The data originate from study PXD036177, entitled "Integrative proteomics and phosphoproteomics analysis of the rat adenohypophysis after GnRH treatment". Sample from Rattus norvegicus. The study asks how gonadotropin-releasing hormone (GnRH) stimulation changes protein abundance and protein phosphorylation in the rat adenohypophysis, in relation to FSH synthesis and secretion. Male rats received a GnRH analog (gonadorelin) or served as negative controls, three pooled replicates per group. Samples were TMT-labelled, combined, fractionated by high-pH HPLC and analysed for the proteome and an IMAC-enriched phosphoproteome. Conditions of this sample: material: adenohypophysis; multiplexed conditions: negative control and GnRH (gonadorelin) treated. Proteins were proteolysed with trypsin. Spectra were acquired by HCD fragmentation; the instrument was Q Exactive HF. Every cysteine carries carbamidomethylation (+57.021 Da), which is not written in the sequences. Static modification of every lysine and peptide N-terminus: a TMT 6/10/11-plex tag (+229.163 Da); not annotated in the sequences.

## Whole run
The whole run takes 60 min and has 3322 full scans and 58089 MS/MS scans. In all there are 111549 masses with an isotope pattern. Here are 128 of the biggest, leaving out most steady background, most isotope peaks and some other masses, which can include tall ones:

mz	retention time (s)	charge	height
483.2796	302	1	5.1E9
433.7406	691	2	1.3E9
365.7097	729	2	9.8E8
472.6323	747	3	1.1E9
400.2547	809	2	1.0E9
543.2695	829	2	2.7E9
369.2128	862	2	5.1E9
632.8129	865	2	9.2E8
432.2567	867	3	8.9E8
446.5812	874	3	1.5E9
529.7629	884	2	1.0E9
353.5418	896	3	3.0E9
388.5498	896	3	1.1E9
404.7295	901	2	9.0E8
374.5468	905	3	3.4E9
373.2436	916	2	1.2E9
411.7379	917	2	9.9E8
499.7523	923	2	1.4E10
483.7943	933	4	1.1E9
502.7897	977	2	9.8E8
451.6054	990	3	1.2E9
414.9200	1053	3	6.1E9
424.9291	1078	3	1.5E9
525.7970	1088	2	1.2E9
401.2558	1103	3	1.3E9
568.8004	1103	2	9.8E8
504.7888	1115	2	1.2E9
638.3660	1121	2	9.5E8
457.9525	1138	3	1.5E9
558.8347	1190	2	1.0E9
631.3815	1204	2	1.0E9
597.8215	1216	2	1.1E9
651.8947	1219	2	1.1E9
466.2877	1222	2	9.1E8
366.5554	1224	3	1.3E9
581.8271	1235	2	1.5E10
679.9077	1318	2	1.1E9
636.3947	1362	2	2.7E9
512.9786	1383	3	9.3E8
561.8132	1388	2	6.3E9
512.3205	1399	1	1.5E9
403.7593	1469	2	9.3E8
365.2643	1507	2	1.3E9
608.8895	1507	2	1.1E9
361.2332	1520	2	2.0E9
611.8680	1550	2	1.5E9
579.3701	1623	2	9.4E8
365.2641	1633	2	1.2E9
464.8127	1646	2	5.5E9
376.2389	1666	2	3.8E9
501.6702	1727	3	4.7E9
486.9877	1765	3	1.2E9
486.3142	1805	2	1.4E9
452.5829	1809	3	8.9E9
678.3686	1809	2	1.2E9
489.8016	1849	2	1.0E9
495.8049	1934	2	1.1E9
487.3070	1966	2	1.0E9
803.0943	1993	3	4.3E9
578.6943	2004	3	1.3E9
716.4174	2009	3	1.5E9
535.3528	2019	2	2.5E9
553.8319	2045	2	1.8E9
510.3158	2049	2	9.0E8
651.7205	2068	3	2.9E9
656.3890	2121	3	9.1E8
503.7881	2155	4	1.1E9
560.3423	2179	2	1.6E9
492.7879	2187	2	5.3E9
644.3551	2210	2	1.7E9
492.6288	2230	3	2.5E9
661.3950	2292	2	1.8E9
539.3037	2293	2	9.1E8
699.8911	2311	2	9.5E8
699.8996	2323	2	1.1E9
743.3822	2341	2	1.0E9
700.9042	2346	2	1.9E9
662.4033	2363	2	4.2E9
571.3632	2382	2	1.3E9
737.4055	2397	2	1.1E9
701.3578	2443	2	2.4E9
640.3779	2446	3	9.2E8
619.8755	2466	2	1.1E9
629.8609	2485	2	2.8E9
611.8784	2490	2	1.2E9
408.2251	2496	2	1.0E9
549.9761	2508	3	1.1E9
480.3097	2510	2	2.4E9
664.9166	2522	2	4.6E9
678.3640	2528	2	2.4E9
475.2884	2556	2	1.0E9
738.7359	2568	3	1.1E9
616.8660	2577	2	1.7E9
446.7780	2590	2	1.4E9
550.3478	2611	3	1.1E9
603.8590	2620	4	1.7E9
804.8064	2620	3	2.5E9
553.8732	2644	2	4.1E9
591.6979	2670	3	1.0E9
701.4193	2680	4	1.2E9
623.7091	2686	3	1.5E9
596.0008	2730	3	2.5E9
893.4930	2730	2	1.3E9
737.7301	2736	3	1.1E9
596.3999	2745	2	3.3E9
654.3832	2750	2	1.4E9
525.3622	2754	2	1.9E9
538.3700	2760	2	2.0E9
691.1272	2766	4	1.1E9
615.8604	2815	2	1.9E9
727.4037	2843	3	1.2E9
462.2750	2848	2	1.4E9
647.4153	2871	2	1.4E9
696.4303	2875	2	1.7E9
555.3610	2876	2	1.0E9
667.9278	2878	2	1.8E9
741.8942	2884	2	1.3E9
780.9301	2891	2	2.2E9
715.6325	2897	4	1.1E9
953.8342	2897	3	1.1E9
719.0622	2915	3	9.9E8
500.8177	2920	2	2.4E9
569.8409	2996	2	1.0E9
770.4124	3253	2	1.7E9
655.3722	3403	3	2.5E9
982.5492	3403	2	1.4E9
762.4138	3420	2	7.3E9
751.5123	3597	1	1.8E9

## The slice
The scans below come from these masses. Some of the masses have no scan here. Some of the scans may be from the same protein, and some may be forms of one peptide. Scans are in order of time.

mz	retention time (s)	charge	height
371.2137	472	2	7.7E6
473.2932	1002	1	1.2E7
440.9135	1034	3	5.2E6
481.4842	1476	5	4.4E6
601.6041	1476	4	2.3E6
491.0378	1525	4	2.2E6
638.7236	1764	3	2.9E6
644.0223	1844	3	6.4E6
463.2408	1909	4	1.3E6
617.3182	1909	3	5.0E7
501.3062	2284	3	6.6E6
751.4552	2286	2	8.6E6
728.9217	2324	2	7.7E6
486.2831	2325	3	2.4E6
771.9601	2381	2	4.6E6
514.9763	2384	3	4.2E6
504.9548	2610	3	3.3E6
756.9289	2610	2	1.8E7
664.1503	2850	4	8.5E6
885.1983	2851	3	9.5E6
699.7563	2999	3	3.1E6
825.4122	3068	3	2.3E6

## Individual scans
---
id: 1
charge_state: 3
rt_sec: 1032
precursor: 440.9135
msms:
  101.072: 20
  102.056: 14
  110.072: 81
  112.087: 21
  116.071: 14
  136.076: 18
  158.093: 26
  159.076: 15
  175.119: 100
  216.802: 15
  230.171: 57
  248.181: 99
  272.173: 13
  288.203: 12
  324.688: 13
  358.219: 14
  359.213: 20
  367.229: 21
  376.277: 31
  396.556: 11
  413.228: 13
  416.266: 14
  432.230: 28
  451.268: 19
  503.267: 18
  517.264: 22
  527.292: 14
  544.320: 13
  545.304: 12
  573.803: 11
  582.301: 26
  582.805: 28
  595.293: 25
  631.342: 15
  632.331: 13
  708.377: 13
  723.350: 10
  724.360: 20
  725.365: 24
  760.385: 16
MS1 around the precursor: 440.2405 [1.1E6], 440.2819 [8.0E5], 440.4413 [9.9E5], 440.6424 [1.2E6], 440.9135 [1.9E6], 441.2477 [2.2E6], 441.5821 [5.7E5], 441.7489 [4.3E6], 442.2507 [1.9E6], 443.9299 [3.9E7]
Peptide call: FRDEQQLR - 99%
Protein: 2-oxoglutarate and iron-dependent oxygenase domain containing 2 (Ogfod2, A0ABK0LFE4)
Assigned peaks: 101.07 imm Q, 102.06 imm E, 112.09 imm R-NH3, 158.09 y1-NH3, 175.12 y1, 230.17 intact tag, 288.20 y2, 324.69 b3²⁺, 416.27 y3, 517.26 b6²⁺, 527.29 y4-NH3, 544.32 y4, 573.80 b7²⁺, 631.34 b3-NH3, 760.39 b4-NH3

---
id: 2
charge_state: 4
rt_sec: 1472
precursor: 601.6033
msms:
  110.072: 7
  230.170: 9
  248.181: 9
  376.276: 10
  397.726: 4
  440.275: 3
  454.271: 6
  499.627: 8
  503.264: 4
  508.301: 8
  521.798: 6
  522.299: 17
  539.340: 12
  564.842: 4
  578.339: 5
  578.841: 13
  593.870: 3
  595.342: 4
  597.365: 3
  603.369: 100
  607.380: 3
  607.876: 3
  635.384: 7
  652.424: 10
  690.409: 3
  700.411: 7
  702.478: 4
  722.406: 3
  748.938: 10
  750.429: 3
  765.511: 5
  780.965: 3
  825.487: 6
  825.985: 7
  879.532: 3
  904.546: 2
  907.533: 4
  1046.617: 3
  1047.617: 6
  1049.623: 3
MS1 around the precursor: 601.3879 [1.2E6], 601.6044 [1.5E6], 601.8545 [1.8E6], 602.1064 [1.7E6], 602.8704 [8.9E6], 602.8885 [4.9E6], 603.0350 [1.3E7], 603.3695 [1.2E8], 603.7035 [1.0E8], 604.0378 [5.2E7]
Peptide call: RHEAAIPPLAVSSSRPEK - 90%
Protein: Zinc finger CCCH domain-containing protein 14 (Zc3h14, Q7TMD5)
Assigned peaks: 110.07 imm H, 230.17 intact tag, 376.28 y1, 397.73 b5²⁺, 454.27 b6²⁺, 499.63 y12³⁺, 595.34 y9²⁺, 700.41 y11²⁺, 748.94 y12²⁺, 879.53 a6, 907.53 b6

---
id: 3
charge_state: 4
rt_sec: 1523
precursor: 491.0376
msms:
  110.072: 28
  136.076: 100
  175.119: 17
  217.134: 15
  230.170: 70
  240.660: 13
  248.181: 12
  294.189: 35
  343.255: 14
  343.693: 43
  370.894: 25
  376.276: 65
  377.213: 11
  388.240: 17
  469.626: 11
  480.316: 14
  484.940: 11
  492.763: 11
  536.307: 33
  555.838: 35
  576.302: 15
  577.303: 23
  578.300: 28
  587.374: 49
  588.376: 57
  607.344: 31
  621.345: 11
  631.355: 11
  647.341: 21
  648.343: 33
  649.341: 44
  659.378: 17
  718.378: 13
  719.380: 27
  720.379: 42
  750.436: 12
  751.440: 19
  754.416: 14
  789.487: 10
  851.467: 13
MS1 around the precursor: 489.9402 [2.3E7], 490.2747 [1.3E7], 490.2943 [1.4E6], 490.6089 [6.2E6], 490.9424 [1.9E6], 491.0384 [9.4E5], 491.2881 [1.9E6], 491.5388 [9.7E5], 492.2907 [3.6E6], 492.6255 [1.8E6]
Peptide call: IHSGEKPFACK - 99%
Protein: Zinc finger protein 266 (Zfp266, F1MAL0)
Assigned peaks: 110.07 imm H, 230.17 intact tag, 240.66 b2²⁺, 343.26 b1, 370.89 b6³⁺, 376.28 y1, 377.21 b5²⁺, 480.32 b2, 536.31 y2, 555.84 b6²⁺, 607.34 y3, 754.42 y4, 851.47 y5

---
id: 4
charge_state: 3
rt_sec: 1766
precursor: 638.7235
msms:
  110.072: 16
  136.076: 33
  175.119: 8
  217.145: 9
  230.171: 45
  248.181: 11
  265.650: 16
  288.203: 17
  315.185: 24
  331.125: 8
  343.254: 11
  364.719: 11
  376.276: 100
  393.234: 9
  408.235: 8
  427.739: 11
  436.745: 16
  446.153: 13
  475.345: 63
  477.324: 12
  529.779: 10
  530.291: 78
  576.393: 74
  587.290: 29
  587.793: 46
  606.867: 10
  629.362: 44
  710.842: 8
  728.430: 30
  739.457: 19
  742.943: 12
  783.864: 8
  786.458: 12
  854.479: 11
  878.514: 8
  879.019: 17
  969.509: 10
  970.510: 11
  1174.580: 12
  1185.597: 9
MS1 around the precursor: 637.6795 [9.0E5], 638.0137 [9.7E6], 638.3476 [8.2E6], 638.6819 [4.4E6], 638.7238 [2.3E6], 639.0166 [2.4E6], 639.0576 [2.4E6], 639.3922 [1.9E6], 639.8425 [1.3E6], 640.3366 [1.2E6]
Peptide call: ISPPVKEEEAK - 90%
Protein: Zinc finger CCCH domain-containing protein 14 (Zc3h14, Q7TMD5)
Assigned peaks: 230.17 intact tag, 343.25 b1, 376.28 y1, 742.94 y9²⁺, 786.46 y10²⁺

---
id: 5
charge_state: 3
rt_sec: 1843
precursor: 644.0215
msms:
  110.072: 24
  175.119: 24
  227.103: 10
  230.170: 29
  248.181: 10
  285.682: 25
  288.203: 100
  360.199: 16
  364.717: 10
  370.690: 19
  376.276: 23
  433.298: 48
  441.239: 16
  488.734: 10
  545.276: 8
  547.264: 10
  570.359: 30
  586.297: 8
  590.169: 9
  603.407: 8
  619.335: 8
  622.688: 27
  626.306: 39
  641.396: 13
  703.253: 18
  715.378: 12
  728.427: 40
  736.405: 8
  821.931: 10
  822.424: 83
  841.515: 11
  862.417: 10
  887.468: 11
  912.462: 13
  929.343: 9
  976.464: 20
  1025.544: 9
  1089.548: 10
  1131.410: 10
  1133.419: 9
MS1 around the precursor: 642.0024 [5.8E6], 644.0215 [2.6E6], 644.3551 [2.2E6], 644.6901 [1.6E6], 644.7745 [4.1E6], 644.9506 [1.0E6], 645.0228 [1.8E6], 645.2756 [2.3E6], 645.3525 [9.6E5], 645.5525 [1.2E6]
Peptide call: HTLGENIADM[+15.9949]GGLK - 60%
Protein: Endothelin-converting enzyme-like 1 (Ecel1, Q9JHL3), if the peptide is right
Assigned peaks: 110.07 imm H, 230.17 intact tag, 376.28 y1, 441.24 b6²⁺, 603.41 y4, 622.69 parent-CH4SO³⁺

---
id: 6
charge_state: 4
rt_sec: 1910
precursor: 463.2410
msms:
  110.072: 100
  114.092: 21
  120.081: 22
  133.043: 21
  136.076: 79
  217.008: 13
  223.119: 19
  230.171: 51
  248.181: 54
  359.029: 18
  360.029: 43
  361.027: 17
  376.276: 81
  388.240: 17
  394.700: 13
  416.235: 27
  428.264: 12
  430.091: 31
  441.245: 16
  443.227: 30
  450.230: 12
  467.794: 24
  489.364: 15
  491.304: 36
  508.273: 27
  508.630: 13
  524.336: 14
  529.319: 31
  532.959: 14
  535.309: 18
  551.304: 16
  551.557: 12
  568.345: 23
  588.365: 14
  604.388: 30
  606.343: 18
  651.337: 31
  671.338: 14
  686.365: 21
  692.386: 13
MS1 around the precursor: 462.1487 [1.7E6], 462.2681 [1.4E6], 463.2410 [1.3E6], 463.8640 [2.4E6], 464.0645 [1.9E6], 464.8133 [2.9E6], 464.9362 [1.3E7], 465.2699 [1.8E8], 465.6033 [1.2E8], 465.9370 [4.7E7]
Peptide call: GELYCLPCHDK - 98%
Protein: LIM and senescent cell antigen-like-containing domain protein (RGD1560732_predicted, A6K3T2)
Assigned peaks: 110.07 imm H, 133.04 imm C(cam), 136.08 imm Y, 230.17 intact tag, 376.28 y1, 388.24 a2, 394.70 y4²⁺, 416.24 b2, 443.23 y5²⁺, 491.30 y2, 529.32 b3, 692.39 b4

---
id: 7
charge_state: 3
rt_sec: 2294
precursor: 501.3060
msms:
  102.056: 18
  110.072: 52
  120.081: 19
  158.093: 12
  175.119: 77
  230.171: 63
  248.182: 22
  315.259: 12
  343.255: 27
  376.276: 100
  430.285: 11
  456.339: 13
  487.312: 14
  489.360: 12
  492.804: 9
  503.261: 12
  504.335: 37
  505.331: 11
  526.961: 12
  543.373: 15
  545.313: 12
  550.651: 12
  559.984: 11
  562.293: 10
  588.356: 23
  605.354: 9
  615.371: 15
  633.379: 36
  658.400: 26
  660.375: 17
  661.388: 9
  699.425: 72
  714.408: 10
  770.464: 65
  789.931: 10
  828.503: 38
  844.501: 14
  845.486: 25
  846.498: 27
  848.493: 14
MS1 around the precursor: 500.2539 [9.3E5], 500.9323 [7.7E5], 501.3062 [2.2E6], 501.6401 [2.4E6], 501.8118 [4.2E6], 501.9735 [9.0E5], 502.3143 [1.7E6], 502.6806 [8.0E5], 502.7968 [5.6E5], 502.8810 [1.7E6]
Peptide call: LLGADAVEQK - 99%
Protein: Endothelin-converting enzyme-like 1 (Ecel1, Q9JHL3)
Assigned peaks: 102.06 imm E, 230.17 intact tag, 315.26 a1, 343.26 b1, 376.28 y1, 456.34 b2, 487.31 y2-NH3, 504.34 y2, 615.37 y3-H2O, 633.38 y3, 699.43 b5, 770.46 b6

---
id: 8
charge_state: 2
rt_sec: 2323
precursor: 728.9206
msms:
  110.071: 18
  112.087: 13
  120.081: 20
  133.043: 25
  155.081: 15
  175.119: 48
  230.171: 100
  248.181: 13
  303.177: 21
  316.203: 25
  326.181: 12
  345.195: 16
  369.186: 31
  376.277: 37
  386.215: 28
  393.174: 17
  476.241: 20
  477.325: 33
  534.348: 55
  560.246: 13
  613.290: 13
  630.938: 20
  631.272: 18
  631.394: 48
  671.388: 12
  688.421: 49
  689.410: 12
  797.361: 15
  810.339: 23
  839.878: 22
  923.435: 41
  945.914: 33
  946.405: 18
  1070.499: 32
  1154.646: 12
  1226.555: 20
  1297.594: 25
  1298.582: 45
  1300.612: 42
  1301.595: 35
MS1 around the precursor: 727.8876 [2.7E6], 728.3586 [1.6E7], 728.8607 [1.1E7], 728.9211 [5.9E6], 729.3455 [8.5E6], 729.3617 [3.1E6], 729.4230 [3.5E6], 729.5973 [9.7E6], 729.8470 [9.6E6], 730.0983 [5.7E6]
Peptide call: AQEILQLEQR - 90%
Protein: Endothelin-converting enzyme-like 1 (Ecel1, Q9JHL3)
Assigned peaks: 112.09 imm R-NH3, 175.12 y1, 230.17 intact tag, 303.18 y2, 671.39 b4, 1154.65 b8

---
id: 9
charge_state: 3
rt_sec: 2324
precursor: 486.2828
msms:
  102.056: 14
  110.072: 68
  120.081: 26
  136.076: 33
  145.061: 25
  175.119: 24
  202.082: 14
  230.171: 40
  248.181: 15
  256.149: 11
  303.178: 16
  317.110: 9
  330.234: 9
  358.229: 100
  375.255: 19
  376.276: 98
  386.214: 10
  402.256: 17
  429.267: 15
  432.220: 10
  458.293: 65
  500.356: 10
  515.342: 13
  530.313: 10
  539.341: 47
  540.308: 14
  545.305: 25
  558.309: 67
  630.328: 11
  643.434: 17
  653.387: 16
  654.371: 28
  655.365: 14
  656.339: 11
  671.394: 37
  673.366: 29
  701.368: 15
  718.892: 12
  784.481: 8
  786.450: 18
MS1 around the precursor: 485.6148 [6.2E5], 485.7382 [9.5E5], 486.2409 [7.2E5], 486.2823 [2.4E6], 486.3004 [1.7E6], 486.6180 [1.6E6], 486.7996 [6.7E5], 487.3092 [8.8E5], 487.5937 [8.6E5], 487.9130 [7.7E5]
The same neutral mass as scan 8, in a different charge state and at about the same time. The peaks in common include scan 8's b4, y1 and y2.
Peptide call: AQEILQLEQR - 90% / QAEILQLEQR - 5%
Protein: Endothelin-converting enzyme-like 1 (Ecel1, Q9JHL3)
Assigned peaks (first sequence): 102.06 imm E, 175.12 y1, 230.17 intact tag, 303.18 y2, 386.21 y9³⁺, 429.27 b2, 432.22 y3, 530.31 a3, 545.31 y4, 558.31 b3, 653.39 b4-H2O, 654.37 b4-NH3, 656.34 y5-NH3, 671.39 b4, 673.37 y5, 784.48 b5, 786.45 y6

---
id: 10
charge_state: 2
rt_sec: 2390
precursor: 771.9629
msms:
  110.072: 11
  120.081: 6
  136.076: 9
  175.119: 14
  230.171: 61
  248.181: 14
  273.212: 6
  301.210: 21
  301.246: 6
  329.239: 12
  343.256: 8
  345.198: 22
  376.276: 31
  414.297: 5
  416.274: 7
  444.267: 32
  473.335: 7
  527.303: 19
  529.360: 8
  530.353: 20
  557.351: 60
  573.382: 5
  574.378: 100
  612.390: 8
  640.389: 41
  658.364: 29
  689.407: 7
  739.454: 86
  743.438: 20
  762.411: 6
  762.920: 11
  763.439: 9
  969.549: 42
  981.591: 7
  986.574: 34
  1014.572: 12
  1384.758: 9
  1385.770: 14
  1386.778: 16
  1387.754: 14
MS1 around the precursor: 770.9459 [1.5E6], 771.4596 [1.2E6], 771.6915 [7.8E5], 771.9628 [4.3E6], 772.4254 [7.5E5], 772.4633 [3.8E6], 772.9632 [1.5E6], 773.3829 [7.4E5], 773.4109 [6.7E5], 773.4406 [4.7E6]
Peptide call: DVLPTVDPTK - 99%
Protein: Family with sequence similarity 177, member A1 (Fam177a1, A0ABK0LN17)
Assigned peaks: 230.17 intact tag, 345.20 b1, 376.28 y1, 416.27 a2, 444.27 b2, 529.36 a3, 557.35 b3, 574.38 y3, 689.41 y4, 969.55 b7, 986.57 y7

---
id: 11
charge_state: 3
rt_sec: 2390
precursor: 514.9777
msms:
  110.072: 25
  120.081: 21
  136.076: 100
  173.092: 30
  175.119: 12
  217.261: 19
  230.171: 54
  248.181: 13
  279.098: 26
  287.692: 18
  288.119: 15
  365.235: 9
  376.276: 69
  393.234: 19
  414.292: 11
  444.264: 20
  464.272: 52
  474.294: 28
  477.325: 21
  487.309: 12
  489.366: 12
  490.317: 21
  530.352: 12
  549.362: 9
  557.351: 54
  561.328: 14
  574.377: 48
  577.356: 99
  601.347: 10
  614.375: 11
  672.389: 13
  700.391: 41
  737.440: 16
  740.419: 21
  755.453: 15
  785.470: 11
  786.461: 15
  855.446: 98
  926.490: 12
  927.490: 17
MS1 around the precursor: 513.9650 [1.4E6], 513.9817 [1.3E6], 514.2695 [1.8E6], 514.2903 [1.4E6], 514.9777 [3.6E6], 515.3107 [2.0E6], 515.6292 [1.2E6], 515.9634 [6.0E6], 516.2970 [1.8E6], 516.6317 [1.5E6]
The same neutral mass as scan 10, at another charge and at about the same time. Recurring here: that scan's b2, b3, y1 and y3.
Peptide call: DVLPTVDPTK - 99%
Protein: Family with sequence similarity 177, member A1 (Fam177a1, A0ABK0LN17)
Assigned peaks: 230.17 intact tag, 287.69 y3²⁺, 376.28 y1, 444.26 b2, 477.33 y2, 557.35 b3, 574.38 y3, 737.44 b5-H2O, 755.45 b5

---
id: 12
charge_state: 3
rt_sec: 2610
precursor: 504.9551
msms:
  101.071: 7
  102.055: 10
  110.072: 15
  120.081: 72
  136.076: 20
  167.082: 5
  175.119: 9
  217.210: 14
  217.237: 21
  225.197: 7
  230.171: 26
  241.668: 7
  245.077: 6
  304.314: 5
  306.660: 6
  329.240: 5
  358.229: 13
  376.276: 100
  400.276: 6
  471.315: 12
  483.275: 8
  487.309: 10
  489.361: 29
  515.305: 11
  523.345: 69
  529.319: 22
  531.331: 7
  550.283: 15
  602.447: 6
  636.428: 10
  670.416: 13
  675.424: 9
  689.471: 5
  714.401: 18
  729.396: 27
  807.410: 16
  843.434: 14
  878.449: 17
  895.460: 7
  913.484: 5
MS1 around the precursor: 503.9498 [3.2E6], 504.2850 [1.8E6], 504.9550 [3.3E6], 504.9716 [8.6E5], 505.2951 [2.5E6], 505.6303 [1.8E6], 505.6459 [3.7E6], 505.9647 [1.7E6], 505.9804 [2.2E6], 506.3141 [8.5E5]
Peptide call: QIQDEFFK - 99%
Protein: Damage-control phosphatase ARMT1 (Armt1, Q6AYT5)
Assigned peaks: 101.07 imm Q, 102.06 imm E, 120.08 imm F, 230.17 intact tag, 245.08 internal-DE, 358.23 b1, 376.28 y1, 471.32 b2, 523.35 y2, 670.42 y3, 714.40 b4, 843.43 b5

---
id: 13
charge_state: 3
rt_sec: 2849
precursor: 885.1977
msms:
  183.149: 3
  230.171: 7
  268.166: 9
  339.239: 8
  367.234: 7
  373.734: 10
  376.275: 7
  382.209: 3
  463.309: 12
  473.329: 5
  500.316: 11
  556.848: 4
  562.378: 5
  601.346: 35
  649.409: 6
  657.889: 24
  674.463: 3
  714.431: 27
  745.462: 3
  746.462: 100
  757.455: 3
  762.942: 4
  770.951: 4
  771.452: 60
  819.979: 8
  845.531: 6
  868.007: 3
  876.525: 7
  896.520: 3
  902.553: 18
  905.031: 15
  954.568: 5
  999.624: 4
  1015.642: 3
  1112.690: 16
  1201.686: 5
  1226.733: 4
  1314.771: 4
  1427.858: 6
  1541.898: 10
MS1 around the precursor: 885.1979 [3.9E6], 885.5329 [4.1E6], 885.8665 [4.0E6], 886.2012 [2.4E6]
Peptide call: SKPLDSDILNPLGVPSVSK - 99%
Protein: Guided entry of tail-anchored proteins factor CAMLG (Camlg, Q6DGG9)
Assigned peaks: 230.17 intact tag, 268.17 internal-PLG, 367.23 internal-PLGV, 373.73 y5²⁺, 376.28 y1, 382.21 internal-NPLG, 463.31 y2, 500.32 b5²⁺, 556.85 y9²⁺, 562.38 y3, 601.35 b7²⁺, 649.41 y4, 657.89 b8²⁺, 674.46 b2, 714.43 b9²⁺, 746.46 y5, 762.94 b10-NH3²⁺, 771.45 b10²⁺, 819.98 b11²⁺, 845.53 y6, 868.01 b12-NH3²⁺, 876.53 b12²⁺, 896.52 b13-NH3²⁺, 902.55 y7, 905.03 b13²⁺, 954.57 b14²⁺, 999.62 b5, 1015.64 y8, 1112.69 y9, 1201.69 b7, 1226.73 y10, 1314.77 b8, 1427.86 b9, 1541.90 b10

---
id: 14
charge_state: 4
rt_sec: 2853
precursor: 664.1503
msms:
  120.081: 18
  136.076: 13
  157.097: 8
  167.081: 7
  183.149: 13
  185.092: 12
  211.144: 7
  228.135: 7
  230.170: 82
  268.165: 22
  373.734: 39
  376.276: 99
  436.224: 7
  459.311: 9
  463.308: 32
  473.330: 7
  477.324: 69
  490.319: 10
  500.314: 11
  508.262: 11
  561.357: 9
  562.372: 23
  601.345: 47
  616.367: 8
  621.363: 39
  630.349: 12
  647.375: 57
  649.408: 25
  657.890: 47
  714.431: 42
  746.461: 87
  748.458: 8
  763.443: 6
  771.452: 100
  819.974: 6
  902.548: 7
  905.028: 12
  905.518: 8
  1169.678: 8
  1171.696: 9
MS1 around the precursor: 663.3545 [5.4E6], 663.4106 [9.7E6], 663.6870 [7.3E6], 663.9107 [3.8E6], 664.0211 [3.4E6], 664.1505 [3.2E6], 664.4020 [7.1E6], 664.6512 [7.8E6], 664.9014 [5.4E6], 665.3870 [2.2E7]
The same neutral mass as scan 13, at another charge and at about the same time. Shared peaks include that scan's b13²⁺, y1, y2, y3, y4, y5, y5²⁺ and y7.
Peptide call: SKPLDSDILNPLGVPSVSK - 99%
Protein: Guided entry of tail-anchored proteins factor CAMLG (Camlg, Q6DGG9)
Assigned peaks: 157.10 internal-GV, 167.08 internal-PS-H2O, 183.15 internal-PL-CO, 185.09 internal-PS, 211.14 internal-PL, 228.14 internal-LN, 230.17 intact tag, 268.17 internal-PLG, 373.73 y5²⁺, 376.28 y1, 463.31 y2, 500.31 b5²⁺, 562.37 y3, 601.35 b7²⁺, 649.41 y4, 657.89 b8²⁺, 714.43 b9²⁺, 746.46 y5, 771.45 b10²⁺, 819.97 b11²⁺, 902.55 y7, 905.03 b13²⁺

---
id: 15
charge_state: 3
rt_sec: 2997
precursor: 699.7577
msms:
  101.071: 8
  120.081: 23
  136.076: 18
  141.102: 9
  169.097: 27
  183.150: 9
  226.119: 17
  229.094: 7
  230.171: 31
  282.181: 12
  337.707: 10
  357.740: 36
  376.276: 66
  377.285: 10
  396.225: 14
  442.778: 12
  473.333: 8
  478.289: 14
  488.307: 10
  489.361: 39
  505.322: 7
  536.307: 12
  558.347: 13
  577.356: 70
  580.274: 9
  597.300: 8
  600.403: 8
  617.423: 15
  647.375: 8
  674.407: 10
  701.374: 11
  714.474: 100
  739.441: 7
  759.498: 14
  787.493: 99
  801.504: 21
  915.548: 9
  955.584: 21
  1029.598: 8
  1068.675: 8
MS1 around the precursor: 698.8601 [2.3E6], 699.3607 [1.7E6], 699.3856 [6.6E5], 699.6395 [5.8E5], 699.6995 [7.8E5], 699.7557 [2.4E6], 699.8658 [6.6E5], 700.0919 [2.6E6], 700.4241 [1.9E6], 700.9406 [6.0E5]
Peptide call: FTVPIPALNNSPQLK - 99%
Protein: Sorting nexin-15 (Snx15, Q4V896)
Assigned peaks: 101.07 imm Q, 120.08 imm F, 141.10 internal-PA-CO, 169.10 internal-PA, 226.12 internal-PQ, 229.09 internal-NN, 230.17 intact tag, 282.18 internal-IPA, 357.74 y4²⁺, 376.28 y1, 396.23 internal-PALN, 478.29 b2, 489.36 y2, 577.36 b3, 597.30 internal-PALNNS, 617.42 y3, 647.38 y10-NH3²⁺, 674.41 b4, 714.47 y4, 759.50 a5, 787.49 b5, 801.50 y5, 915.55 y6, 955.58 b7, 1029.60 y7, 1068.68 b8

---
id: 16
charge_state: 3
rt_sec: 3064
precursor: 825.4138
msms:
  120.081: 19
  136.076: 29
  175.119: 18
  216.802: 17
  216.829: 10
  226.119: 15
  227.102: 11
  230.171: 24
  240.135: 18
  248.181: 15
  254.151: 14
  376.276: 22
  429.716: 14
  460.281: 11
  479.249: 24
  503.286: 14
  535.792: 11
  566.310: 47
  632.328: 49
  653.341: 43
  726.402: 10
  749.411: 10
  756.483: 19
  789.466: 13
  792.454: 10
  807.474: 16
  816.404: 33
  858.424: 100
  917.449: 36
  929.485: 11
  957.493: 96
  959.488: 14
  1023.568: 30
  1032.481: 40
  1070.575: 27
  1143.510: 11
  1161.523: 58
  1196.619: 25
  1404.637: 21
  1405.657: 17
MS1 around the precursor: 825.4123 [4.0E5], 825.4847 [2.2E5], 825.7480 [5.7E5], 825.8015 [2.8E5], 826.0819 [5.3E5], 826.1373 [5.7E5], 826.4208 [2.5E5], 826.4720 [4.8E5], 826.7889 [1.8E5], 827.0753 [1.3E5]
Peptide call: LCEPEVLGSVEDTYSPFFR - 99%
Protein: Zinc finger CCCH domain-containing protein 14 (Zc3h14, Q7TMD5)
Assigned peaks: 120.08 imm F, 136.08 imm Y, 175.12 y1, 227.10 internal-EP, 230.17 intact tag, 503.29 b2, 566.31 y4, 632.33 b3, 653.34 y5, 816.40 y6, 858.42 b5, 917.45 y7, 957.49 b6, 1032.48 y8, 1070.58 b7, 1143.51 y9-H2O, 1161.52 y9, 1196.62 b9-H2O, 1404.64 y12

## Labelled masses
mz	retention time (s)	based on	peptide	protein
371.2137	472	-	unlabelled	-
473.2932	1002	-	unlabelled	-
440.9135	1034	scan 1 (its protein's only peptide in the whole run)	FRDEQQLR	Ogfod2 (rests on one peptide)
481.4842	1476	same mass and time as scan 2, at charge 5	RHEAAIPPLAVSSSRPEK	Zc3h14
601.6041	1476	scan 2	RHEAAIPPLAVSSSRPEK	Zc3h14
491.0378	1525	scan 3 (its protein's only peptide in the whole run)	IHSGEKPFACK	Zfp266 (rests on one peptide)
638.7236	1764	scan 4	ISPPVKEEEAK	Zc3h14
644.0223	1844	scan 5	HTLGENIADM[+15.9949]GGLK (uncertain)	Ecel1, if the peptide is right
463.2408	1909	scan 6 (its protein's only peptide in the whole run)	GELYCLPCHDK	LIM and senescent cell antigen-like-containing domain protein (A6K3T2) (rests on one peptide)
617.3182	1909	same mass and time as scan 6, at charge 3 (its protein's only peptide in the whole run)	GELYCLPCHDK	LIM and senescent cell antigen-like-containing domain protein (A6K3T2) (rests on one peptide)
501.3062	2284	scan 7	LLGADAVEQK	Ecel1
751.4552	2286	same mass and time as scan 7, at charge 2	LLGADAVEQK	Ecel1
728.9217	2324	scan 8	AQEILQLEQR	Ecel1
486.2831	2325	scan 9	AQEILQLEQR	Ecel1
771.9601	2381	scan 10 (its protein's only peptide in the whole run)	DVLPTVDPTK	Fam177a1 (rests on one peptide)
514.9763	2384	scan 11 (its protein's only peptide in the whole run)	DVLPTVDPTK	Fam177a1 (rests on one peptide)
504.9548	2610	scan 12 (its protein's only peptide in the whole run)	QIQDEFFK	Armt1 (rests on one peptide)
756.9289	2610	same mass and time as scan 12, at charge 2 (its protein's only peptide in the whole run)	QIQDEFFK	Armt1 (rests on one peptide)
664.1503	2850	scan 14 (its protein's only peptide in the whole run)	SKPLDSDILNPLGVPSVSK	Camlg (rests on one peptide)
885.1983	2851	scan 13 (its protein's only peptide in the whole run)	SKPLDSDILNPLGVPSVSK	Camlg (rests on one peptide)
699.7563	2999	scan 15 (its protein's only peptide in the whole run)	FTVPIPALNNSPQLK	Snx15 (rests on one peptide)
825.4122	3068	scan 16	LCEPEVLGSVEDTYSPFFR	Zc3h14

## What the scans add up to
- Scans 2, 4 and 16: 3 peptides of Zinc finger CCCH domain-containing protein 14 (Zc3h14, Q7TMD5). These scans cover residues 109-126, 260-278 and 408-418 of its 736 residues.
- Scans 7, 8 and 9: 2 peptides of Endothelin-converting enzyme-like 1 (Ecel1, Q9JHL3). These scans cover residues 300-319 of its 775 residues. Scan 5 may belong here too.